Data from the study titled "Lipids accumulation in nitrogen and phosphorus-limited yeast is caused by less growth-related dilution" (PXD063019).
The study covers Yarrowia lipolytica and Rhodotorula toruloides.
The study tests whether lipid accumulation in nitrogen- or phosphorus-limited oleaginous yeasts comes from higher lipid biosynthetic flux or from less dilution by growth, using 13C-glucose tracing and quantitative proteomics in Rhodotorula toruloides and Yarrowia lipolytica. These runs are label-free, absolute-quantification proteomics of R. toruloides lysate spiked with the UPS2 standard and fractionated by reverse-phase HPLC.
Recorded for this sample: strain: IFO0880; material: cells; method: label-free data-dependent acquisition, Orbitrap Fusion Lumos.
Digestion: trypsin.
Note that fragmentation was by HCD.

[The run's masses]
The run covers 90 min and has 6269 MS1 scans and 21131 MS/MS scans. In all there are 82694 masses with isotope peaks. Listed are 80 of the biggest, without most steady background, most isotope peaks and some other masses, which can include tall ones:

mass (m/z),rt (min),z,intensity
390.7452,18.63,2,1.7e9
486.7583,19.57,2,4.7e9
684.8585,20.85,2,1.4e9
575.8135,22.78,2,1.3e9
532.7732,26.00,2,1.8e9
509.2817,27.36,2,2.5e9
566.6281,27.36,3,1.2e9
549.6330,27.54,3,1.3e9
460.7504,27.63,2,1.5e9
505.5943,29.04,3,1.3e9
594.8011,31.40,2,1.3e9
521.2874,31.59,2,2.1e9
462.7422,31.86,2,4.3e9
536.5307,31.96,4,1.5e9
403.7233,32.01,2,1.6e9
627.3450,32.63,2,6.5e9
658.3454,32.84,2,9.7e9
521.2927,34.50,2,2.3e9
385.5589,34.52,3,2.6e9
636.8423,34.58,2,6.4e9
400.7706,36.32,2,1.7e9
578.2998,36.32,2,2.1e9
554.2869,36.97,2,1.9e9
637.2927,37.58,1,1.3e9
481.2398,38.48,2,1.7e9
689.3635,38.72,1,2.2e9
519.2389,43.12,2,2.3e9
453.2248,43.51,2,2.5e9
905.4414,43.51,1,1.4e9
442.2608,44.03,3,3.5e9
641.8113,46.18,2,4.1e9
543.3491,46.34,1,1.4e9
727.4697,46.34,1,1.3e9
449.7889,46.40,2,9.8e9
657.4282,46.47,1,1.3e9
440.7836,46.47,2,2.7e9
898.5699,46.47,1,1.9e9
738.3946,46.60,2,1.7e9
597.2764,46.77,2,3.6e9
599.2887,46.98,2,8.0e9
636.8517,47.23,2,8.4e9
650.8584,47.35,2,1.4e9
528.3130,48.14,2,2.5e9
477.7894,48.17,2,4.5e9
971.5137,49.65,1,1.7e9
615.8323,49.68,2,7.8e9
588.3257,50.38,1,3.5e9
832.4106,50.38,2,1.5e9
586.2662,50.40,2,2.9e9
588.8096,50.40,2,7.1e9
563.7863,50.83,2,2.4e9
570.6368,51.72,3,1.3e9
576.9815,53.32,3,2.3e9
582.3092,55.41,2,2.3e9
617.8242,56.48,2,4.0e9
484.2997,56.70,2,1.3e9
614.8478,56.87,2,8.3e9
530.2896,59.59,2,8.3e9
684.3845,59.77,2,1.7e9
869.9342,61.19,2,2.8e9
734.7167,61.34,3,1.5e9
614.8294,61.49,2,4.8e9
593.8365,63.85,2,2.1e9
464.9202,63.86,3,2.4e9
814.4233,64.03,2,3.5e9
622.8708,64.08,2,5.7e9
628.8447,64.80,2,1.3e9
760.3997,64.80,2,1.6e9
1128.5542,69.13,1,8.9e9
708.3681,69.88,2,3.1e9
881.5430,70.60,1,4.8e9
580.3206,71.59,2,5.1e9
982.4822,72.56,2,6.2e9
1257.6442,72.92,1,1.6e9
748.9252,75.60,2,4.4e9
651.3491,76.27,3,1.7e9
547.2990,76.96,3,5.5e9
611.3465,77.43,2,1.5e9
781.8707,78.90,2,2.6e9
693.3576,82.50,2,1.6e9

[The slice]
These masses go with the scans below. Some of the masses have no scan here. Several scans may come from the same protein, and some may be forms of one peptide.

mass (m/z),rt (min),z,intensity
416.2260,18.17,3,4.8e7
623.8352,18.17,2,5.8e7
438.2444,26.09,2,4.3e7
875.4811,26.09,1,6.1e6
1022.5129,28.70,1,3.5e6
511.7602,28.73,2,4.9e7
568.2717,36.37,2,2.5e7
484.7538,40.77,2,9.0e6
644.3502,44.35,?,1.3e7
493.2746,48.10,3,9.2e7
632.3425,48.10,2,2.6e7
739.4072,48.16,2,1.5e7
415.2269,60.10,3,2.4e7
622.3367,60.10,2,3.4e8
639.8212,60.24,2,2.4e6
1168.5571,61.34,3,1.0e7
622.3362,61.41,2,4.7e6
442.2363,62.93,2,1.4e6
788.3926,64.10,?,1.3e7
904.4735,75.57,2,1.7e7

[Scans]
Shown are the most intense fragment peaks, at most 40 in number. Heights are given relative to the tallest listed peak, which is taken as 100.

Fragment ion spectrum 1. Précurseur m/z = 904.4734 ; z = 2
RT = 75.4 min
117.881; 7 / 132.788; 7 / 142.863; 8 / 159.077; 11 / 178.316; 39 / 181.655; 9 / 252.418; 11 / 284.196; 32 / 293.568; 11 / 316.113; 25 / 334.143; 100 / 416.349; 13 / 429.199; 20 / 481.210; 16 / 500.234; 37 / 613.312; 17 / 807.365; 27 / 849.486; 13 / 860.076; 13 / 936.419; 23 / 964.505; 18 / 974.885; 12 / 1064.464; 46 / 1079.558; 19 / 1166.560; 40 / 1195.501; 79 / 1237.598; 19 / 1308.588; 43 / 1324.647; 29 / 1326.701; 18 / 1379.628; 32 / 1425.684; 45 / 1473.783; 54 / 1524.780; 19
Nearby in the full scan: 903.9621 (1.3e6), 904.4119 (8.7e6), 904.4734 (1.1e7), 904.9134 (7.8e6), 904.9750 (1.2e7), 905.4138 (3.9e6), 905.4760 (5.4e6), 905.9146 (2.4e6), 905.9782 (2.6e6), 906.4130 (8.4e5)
Interpretation: AVIVTSASDN[Deamidated]GLYELVR (prob. 98%)
Fragment matches: 284.196 [b3], 849.486 [y7], 964.505 [y8], 1079.558 [y9], 1166.560 [y10], 1237.598 [y11], 1324.647 [y12], 1425.684 [y13], 1524.780 [y14]

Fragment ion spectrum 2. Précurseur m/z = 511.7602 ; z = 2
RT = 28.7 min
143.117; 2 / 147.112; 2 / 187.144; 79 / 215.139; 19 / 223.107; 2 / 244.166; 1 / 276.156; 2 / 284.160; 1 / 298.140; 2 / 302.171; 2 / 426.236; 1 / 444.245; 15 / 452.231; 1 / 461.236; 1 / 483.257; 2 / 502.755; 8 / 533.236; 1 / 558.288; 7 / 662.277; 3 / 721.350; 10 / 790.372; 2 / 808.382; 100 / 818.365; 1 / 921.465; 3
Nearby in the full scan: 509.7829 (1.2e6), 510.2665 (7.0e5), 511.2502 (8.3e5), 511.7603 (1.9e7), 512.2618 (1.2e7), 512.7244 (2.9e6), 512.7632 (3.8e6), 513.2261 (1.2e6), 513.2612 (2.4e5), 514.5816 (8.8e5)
Interpretation: TLSYNPAEK (prob. 99%)
Fragment matches: 147.112 [y1], 187.144 [a2], 215.139 [b2], 276.156 [y2], 284.160 [b3-H2O], 298.140 [int(PAE)], 302.171 [b3], 426.236 [y4-H2O], 444.245 [y4], 452.231 [y8-H2O(2+)], 461.236 [y8(2+)], 502.755 [parent-H2O(2+)], 558.288 [y5], 721.350 [y6], 790.372 [y7-H2O], 808.382 [y7], 921.465 [y8]

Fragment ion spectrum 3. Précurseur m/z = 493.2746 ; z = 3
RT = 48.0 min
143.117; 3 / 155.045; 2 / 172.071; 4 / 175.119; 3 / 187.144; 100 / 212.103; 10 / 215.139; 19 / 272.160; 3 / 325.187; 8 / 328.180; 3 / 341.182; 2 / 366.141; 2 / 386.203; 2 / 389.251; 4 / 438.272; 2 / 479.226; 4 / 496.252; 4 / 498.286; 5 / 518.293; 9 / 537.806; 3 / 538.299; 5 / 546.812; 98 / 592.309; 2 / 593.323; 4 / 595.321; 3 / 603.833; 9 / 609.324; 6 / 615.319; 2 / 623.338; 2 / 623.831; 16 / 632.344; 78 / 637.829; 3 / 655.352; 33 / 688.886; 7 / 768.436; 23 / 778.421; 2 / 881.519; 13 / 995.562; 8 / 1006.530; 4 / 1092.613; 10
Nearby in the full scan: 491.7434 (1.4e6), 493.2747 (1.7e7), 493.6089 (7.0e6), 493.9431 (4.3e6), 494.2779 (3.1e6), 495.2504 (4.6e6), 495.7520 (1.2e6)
Interpretation: TLGNPNLIHETIR (prob. 99%)
Fragment matches: 172.071 [int(GN)], 175.119 [y1], 187.144 [a2], 212.103 [int(NP)], 215.139 [b2], 272.160 [b3], 325.187 [int(PNL)], 328.180 [y5(2+)], 386.203 [b4], 389.251 [y3], 438.272 [int(PNLI)], 498.286 [y8(2+)], 518.293 [y4], 537.806 [y9-H2O(2+)], 538.299 [y9-NH3(2+)], 546.812 [y9(2+)], 595.321 [y10-NH3(2+)], 603.833 [y10(2+)], 623.338 [y11-H2O(2+)], 623.831 [y11-NH3(2+)], 632.344 [y11(2+)], 655.352 [y5], 688.886 [y12(2+)], 768.436 [y6], 881.519 [y7], 995.562 [y8], 1092.613 [y9]

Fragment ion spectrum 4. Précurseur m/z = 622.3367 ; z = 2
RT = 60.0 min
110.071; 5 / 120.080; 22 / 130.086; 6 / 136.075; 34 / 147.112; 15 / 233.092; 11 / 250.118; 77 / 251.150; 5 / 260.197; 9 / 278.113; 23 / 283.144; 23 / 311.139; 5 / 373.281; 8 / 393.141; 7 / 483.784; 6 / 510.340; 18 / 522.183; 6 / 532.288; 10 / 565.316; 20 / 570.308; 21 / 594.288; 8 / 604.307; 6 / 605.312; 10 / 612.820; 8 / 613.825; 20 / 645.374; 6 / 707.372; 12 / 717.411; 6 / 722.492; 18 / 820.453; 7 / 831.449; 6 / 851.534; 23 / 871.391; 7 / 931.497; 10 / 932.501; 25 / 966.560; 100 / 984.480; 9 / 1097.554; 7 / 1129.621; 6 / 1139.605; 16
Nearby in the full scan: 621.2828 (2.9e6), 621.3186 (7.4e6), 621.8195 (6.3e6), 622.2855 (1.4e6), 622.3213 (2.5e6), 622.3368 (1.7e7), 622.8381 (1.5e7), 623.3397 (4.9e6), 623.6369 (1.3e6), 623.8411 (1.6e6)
Interpretation: NYDEVLHIIK (prob. 99%)
Fragment matches: 110.071 [immonium H], 130.086 [y1-NH3], 136.075 [immonium Y], 147.112 [y1], 250.118 [a2], 251.150 [int(LH)], 260.197 [y2], 278.113 [b2], 373.281 [y3], 393.141 [b3], 483.784 [y8(2+)], 510.340 [y4], 522.183 [b4], 565.316 [y9(2+)], 613.825 [parent-NH3(2+)], 722.492 [y6], 851.534 [y7], 871.391 [b7], 966.560 [y8], 984.480 [b8], 1097.554 [b9], 1129.621 [y9]

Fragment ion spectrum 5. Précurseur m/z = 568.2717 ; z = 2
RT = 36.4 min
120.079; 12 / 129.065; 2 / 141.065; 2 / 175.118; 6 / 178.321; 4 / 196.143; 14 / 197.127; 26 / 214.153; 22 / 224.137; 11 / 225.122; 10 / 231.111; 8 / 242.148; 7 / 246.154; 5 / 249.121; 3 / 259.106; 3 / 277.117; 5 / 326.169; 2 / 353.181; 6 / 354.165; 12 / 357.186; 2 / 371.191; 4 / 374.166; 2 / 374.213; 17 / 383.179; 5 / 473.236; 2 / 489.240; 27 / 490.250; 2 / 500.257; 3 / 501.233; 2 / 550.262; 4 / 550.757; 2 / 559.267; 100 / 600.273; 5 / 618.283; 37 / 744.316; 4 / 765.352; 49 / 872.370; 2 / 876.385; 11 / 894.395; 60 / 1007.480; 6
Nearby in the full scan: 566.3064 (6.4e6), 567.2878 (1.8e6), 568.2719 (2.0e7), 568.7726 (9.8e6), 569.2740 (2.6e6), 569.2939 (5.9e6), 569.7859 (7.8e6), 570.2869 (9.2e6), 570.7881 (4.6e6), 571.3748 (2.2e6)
Interpretation: QLEFEDQAR (prob. 99%)
Fragment matches: 120.079 [immonium F], 175.118 [y1], 214.153 [a2], 224.137 [b2-H2O], 225.122 [b2-NH3], 242.148 [b2], 246.154 [y2], 249.121 [int(EF-CO)], 259.106 [int(EF-H2O)], 277.117 [int(EF)], 353.181 [b3-H2O], 354.165 [b3-NH3], 357.186 [y3-NH3], 371.191 [b3], 374.213 [y3], 383.179 [y6(2+)], 489.240 [y4], 501.233 [b4-NH3], 559.267 [parent-H2O(2+)], 600.273 [y5-H2O], 618.283 [y5], 744.316 [b6-H2O], 765.352 [y6], 872.370 [b7-H2O], 876.385 [y7-H2O], 894.395 [y7], 1007.480 [y8]

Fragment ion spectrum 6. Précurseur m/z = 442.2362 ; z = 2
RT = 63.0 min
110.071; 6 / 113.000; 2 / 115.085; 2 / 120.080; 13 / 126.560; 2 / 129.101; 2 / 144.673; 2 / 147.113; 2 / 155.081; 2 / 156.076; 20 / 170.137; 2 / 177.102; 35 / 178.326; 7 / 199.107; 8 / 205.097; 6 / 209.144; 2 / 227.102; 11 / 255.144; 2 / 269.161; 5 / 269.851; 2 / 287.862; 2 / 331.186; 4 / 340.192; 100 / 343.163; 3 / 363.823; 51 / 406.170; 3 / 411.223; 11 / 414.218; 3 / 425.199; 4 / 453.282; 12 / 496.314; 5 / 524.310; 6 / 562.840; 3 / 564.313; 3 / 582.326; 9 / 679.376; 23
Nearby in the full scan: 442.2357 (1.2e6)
Interpretation: GFPEIALH (prob. 98%)
Fragment matches: 110.071 [immonium H], 120.080 [immonium F], 156.076 [y1], 177.102 [a2], 199.107 [int(PE-CO)], 205.097 [b2], 227.102 [int(PE)], 269.161 [y2], 331.186 [y6-H2O(2+)], 411.223 [int(PEIA)], 453.282 [y4], 524.310 [int(PEIAL)], 564.313 [y5-H2O], 582.326 [y5], 679.376 [y6]

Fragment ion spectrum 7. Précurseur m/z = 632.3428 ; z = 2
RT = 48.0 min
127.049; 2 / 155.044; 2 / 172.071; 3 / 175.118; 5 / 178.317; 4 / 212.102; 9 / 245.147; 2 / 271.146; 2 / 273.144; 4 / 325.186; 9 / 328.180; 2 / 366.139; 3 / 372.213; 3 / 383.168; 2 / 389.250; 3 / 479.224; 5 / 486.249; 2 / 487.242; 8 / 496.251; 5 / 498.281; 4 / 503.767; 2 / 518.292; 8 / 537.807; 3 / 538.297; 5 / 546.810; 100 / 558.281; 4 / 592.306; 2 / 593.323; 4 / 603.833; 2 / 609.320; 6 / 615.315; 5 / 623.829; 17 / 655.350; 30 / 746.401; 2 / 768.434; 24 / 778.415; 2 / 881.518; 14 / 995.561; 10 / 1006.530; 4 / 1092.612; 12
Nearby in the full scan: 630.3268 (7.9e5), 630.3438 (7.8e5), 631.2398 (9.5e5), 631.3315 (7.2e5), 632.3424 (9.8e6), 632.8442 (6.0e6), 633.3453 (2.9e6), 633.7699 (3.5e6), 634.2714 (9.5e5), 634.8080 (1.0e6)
Relative to scan 3, the neutral mass is about 214.13 Da lighter. The two peak together, so the shorter may have broken off the longer in the ion source. The peaks in common include that scan's y5(2+), y6, y7, y8, y8(2+), y9, y9(2+) and y10(2+). Moved by the same mass: that scan's b4 to 172.071 (b2 here).
Interpretation: GNPNLIHETIR (prob. 99%)
Fragment matches: 155.044 [b2-NH3], 172.071 [b2], 175.118 [y1], 212.102 [int(NP)], 325.186 [int(PNL)], 328.180 [y5(2+)], 366.139 [b4-NH3], 383.168 [b4], 389.250 [y3], 479.224 [b5-NH3], 496.251 [b5], 498.281 [y8(2+)], 518.292 [y4], 537.807 [y9-H2O(2+)], 538.297 [y9-NH3(2+)], 546.810 [y9(2+)], 592.306 [b6-NH3], 603.833 [y10(2+)], 623.829 [parent-NH3(2+)], 655.350 [y5], 768.434 [y6], 881.518 [y7], 995.561 [y8], 1092.612 [y9]

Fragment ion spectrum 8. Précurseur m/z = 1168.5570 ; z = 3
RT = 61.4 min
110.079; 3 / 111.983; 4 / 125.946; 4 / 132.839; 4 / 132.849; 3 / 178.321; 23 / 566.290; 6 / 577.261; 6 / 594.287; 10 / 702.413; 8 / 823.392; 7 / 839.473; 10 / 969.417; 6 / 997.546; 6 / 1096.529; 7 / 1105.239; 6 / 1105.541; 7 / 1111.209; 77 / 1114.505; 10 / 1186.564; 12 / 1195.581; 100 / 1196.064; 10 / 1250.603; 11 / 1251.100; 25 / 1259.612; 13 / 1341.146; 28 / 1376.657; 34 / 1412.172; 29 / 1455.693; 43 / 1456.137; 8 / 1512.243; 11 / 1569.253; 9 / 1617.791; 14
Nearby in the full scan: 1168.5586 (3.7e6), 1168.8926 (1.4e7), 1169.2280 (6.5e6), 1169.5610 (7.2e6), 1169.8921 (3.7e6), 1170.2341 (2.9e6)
Interpretation: DGPPNLSAAYQPTTASSTGNFEANSSVHGGQISLK (prob. 90%)
Fragment matches: 566.290 [a6], 577.261 [b6-NH3], 594.287 [b6], 702.413 [y7], 823.392 [b9], 839.473 [y8], 969.417 [b10-NH3], 1096.529 [y22(2+)], 1111.209 [y33(3+)], 1114.505 [b11], 1186.564 [y24-H2O(2+)], 1195.581 [y24(2+)], 1250.603 [y25-H2O(2+)], 1251.100 [y25-NH3(2+)], 1259.612 [y25(2+)], 1341.146 [y26(2+)], 1376.657 [y27(2+)], 1412.172 [y28(2+)], 1455.693 [y29(2+)], 1512.243 [y30(2+)], 1569.253 [y31(2+)], 1617.791 [y32(2+)]

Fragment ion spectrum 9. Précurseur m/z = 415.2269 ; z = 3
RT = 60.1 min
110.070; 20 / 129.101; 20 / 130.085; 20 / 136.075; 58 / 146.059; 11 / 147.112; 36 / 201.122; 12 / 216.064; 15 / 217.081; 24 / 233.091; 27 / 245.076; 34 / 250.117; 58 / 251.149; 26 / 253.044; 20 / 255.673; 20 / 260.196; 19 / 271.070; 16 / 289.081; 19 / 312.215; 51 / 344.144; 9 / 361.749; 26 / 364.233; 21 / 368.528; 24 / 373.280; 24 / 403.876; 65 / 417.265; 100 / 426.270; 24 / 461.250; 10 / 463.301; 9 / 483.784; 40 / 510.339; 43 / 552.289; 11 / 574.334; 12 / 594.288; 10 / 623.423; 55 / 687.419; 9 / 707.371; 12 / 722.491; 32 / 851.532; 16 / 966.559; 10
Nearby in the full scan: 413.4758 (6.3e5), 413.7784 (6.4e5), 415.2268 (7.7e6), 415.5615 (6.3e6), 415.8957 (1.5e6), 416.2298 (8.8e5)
The same neutral mass as scan 4, in a different charge state and at about the same time. The peaks in common include that scan's y1, y2, y3, y4, y6, y7, y8 and y8(2+).
Interpretation: NYDEVLHIIK (prob. 99%)
Fragment matches: 110.070 [immonium H], 129.101 [y1-H2O], 130.085 [y1-NH3], 136.075 [immonium Y], 147.112 [y1], 217.081 [int(DE-CO)], 245.076 [int(DE)], 250.117 [a2], 251.149 [int(LH)], 255.673 [y4(2+)], 260.196 [y2], 312.215 [y5(2+)], 344.144 [int(DEV)], 361.749 [y6(2+)], 364.233 [int(LHI)], 373.280 [y3], 417.265 [y7-H2O(2+)], 426.270 [y7(2+)], 463.301 [int(VLHI)], 483.784 [y8(2+)], 510.339 [y4], 623.423 [y5], 722.491 [y6], 851.532 [y7], 966.559 [y8]

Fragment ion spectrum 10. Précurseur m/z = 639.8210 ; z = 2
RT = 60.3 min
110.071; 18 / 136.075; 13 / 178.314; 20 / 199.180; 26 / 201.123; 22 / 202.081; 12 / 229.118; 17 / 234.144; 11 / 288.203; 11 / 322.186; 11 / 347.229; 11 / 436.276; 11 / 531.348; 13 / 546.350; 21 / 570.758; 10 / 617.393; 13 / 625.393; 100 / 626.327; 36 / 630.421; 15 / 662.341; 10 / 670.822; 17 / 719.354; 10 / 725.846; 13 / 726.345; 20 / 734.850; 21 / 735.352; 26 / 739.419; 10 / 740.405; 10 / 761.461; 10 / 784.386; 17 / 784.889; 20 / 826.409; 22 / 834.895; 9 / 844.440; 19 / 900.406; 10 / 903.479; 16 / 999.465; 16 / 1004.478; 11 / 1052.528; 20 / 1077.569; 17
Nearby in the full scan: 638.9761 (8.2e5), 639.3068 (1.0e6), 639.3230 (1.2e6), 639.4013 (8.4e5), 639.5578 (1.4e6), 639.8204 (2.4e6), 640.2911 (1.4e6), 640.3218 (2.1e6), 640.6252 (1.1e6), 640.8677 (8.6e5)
Interpretation: SNDNSMVALLSK (prob. 90%)
Fragment matches: 202.081 [b2], 234.144 [y2], 347.229 [y3], 531.348 [y5], 630.421 [y6], 761.461 [y7], 1077.569 [y10]

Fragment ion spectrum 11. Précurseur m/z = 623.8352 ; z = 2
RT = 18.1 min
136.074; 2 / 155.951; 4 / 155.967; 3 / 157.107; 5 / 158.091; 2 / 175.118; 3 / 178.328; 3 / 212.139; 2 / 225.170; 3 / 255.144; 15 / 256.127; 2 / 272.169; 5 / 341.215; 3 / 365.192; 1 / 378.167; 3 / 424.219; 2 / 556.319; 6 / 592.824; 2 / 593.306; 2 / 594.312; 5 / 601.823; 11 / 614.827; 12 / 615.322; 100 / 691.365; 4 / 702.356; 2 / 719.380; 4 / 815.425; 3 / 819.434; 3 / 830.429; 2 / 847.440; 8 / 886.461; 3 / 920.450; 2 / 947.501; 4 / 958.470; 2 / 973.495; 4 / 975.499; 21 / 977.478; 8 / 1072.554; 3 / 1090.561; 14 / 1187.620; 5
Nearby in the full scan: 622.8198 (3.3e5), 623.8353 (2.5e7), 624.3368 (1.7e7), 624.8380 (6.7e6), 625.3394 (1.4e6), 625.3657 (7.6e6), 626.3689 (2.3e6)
Interpretation: RLGTQYQQPR (prob. 99%)
Fragment matches: 136.074 [immonium Y], 157.107 [y1-H2O], 158.091 [y1-NH3], 175.118 [y1], 255.144 [y2-NH3], 272.169 [y2], 424.219 [b7(2+)], 556.319 [b5], 614.827 [parent-H2O(2+)], 615.322 [parent-NH3(2+)], 691.365 [y5], 702.356 [b6-NH3], 719.380 [b6], 830.429 [b7-NH3], 847.440 [b7], 920.450 [y7], 947.501 [a8], 958.470 [b8-NH3], 975.499 [b8], 977.478 [y8], 1072.554 [b9], 1090.561 [y9]

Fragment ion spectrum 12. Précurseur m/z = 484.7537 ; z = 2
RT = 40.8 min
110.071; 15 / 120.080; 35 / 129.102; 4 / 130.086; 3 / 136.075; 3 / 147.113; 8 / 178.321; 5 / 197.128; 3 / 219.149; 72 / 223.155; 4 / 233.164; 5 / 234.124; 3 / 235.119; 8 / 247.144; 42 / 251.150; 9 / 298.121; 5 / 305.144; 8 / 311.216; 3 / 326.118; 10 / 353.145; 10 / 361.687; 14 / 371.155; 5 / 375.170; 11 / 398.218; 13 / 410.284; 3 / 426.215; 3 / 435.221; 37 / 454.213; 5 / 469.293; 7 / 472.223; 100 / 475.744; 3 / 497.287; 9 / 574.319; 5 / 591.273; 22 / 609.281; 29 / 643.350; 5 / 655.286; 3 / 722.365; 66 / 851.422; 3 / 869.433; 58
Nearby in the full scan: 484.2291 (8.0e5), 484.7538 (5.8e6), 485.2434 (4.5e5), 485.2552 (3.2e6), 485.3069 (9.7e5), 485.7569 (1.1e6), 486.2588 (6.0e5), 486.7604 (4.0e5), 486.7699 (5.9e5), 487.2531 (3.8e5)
Interpretation: VFLHPC[Nethylmaleimide]K (prob. 99%)
Fragment matches: 110.071 [immonium H], 120.080 [immonium F], 129.102 [y1-H2O], 130.086 [y1-NH3], 147.113 [y1], 219.149 [a2], 223.155 [int(LH-CO)], 235.119 [int(HP)], 247.144 [b2], 251.150 [int(LH)], 298.121 [int(PC[Nethylmaleimide]-CO)], 305.144 [y4(2+)], 326.118 [int(PC[Nethylmaleimide])], 361.687 [y5(2+)], 375.170 [y2], 398.218 [int(FLH)], 435.221 [y6(2+)], 454.213 [y3-H2O], 469.293 [a4], 472.223 [y3], 497.287 [b4], 591.273 [y4-H2O], 609.281 [y4], 722.365 [y5], 869.433 [y6]

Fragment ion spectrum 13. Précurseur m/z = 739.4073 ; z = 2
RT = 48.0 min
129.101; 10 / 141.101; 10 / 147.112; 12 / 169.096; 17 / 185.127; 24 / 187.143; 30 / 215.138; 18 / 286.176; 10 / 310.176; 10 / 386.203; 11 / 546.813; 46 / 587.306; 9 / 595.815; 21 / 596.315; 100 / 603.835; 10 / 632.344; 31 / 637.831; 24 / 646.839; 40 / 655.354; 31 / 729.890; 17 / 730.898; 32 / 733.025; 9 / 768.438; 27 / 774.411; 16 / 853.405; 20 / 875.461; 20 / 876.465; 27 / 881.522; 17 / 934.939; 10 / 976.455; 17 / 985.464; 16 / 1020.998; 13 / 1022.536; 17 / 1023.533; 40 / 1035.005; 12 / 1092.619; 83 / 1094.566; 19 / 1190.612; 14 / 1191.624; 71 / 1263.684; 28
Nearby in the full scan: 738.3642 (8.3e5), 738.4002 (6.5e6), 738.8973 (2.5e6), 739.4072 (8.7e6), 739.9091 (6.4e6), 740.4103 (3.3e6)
Same neutral mass as scan 3, at another charge and at about the same time. The peaks in common include scan 3's b4, y5, y6, y7, y9, y9(2+), y10(2+) and y11(2+).
Interpretation: TLGNPNLIHETIR (prob. 99%)
Fragment matches: 187.143 [a2], 215.138 [b2], 386.203 [b4], 546.813 [y9(2+)], 595.815 [b11(2+)], 603.835 [y10(2+)], 632.344 [y11(2+)], 655.354 [y5], 730.898 [parent-NH3(2+)], 768.438 [y6], 881.522 [y7], 1092.619 [y9], 1190.612 [b11], 1263.684 [y11]

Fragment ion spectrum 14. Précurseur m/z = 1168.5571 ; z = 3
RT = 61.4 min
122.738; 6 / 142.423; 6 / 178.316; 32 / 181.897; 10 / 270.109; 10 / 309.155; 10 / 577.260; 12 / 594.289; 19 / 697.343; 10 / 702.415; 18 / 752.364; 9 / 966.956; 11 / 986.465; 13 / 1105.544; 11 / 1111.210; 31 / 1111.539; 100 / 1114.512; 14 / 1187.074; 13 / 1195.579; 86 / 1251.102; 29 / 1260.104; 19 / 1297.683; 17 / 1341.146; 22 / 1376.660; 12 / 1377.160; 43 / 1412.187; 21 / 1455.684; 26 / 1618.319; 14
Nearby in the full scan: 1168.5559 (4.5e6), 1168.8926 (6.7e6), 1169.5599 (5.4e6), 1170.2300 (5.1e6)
The same precursor as scan 8 and at about the same time. The peaks in common include that scan's b11, y7, y24(2+), y26(2+), y27(2+), y28(2+), y29(2+) and y33(3+).
Interpretation: DGPPNLSAAYQPTTASSTGNFEANSSVHGGQISLK (prob. 90%)
Fragment matches: 270.109 [b3], 309.155 [int(PPN)], 577.260 [b6-NH3], 594.289 [b6], 702.415 [y7], 752.364 [b8], 966.956 [y19(2+)], 986.465 [b10], 1111.210 [y33(3+)], 1111.539 [y33(3+) M+1], 1114.512 [b11], 1187.074 [y24-NH3(2+)], 1195.579 [y24(2+)], 1251.102 [y25-NH3(2+)], 1297.683 [y13], 1341.146 [y26(2+)], 1376.660 [y27(2+)], 1412.187 [y28(2+)], 1455.684 [y29(2+)]

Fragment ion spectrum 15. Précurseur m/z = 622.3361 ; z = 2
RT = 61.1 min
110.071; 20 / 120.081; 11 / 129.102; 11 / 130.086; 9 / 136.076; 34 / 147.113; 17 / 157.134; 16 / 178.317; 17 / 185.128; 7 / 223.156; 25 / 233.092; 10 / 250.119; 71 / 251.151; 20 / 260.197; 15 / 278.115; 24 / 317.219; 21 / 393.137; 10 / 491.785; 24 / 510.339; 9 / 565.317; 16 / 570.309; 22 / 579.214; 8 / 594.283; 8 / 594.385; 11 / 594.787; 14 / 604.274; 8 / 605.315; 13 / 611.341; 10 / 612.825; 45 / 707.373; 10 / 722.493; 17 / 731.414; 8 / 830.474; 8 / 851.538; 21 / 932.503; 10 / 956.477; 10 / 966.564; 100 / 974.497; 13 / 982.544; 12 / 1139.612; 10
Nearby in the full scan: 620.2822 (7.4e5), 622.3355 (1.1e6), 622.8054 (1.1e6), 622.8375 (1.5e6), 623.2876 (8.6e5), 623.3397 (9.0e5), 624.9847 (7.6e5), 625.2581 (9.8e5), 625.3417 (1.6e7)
Same precursor as scan 4. The peaks in common include scan 4's b3, y1, y2, y4, y6, y7, y8 and y9(2+).
Interpretation: NYDEVLHIIK (prob. 99%)
Fragment matches: 110.071 [immonium H], 129.102 [y1-H2O], 130.086 [y1-NH3], 136.076 [immonium Y], 147.113 [y1], 223.156 [int(LH-CO)], 250.119 [a2], 251.151 [int(LH)], 260.197 [y2], 278.115 [b2], 393.137 [b3], 510.339 [y4], 565.317 [y9(2+)], 722.493 [y6], 851.538 [y7], 966.564 [y8]

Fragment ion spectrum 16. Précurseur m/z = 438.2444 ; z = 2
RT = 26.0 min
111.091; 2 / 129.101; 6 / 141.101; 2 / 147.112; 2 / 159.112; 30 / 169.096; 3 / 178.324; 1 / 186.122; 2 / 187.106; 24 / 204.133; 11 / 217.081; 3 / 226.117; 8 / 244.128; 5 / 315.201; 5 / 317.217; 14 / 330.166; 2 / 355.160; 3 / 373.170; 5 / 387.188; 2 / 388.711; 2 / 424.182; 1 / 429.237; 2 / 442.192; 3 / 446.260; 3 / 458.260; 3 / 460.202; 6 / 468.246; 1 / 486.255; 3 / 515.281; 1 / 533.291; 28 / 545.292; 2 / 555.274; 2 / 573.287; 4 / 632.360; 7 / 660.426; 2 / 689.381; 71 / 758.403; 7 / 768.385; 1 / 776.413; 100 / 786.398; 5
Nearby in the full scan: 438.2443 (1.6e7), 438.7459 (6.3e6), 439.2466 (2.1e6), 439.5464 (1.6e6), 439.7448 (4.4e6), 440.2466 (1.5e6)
Interpretation: VSGVSEIGK (prob. 99%)
Fragment matches: 129.101 [y1-H2O], 147.112 [y1], 159.112 [a2], 169.096 [b2-H2O], 186.122 [y2-H2O], 187.106 [b2], 204.133 [y2], 217.081 [int(SE)], 226.117 [b3-H2O], 244.128 [b3], 317.217 [y3], 330.166 [int(SEI)], 373.170 [int(GVSE)], 387.188 [int(SEIG)], 388.711 [y8(2+)], 429.237 [parent-H2O(2+)], 446.260 [y4], 515.281 [y5-H2O], 533.291 [y5], 632.360 [y6], 689.381 [y7], 758.403 [y8-H2O], 776.413 [y8]

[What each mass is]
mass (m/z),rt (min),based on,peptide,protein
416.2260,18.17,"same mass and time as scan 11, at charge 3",RLGTQYQQPR,Coatomer subunit alpha (A0A061BGH0)
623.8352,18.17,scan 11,RLGTQYQQPR,Coatomer subunit alpha (A0A061BGH0)
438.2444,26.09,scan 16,VSGVSEIGK,Coatomer subunit alpha (A0A061BGH0)
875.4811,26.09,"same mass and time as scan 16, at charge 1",VSGVSEIGK,Coatomer subunit alpha (A0A061BGH0)
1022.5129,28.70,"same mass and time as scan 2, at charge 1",TLSYNPAEK,Coatomer subunit alpha (A0A061BGH0)
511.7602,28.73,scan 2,TLSYNPAEK,Coatomer subunit alpha (A0A061BGH0)
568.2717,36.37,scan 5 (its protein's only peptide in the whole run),QLEFEDQAR,BY PROTMAP: gi|472584910|gb|EMS22485.1| cytochrome c oxidase assembly protein [Rhodosporidium toruloides NP11] gi|647400955|emb|CDR46834.1| RHTO0S13e02366g1_1 [Rhodosporidium toruloides] (A0A0K3CQL9) (rests on one peptide)
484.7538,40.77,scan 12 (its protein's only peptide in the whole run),VFLHPC[Nethylmaleimide]K,PolyA+ RNA export (A0A2T0AI38) (rests on one peptide)
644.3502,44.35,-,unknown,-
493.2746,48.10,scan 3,TLGNPNLIHETIR,Coatomer subunit alpha (A0A061BGH0)
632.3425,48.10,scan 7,GNPNLIHETIR,Coatomer subunit alpha (A0A061BGH0)
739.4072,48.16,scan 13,TLGNPNLIHETIR,Coatomer subunit alpha (A0A061BGH0)
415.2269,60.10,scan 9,NYDEVLHIIK,Coatomer subunit alpha (A0A061BGH0)
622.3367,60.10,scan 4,NYDEVLHIIK,Coatomer subunit alpha (A0A061BGH0)
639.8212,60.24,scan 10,SNDNSMVALLSK,Coatomer subunit alpha (A0A061BGH0)
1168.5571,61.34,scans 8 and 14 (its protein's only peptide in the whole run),DGPPNLSAAYQPTTASSTGNFEANSSVHGGQISLK,RHTO0S12e05864g1_1 (A0A061B9E5) (rests on one peptide)
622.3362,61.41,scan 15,NYDEVLHIIK,Coatomer subunit alpha (A0A061BGH0)
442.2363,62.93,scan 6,GFPEIALH,Coatomer subunit alpha (A0A061BGH0)
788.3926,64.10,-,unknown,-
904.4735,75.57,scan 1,AVIVTSASDN[Deamidated]GLYELVR,Coatomer subunit alpha (A0A061BGH0)

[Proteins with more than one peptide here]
- Scans 1, 2, 3, 4, 6, 7, 9, 10, 11, 13, 15 and 16: 9 peptides of Coatomer subunit alpha (RHTO0S_13e04566g, A0A061BGH0). These scans cover residues 365-400, 506-517, 526-538, 616-625, 642-649 and 1224-1232 of its 1241 residues.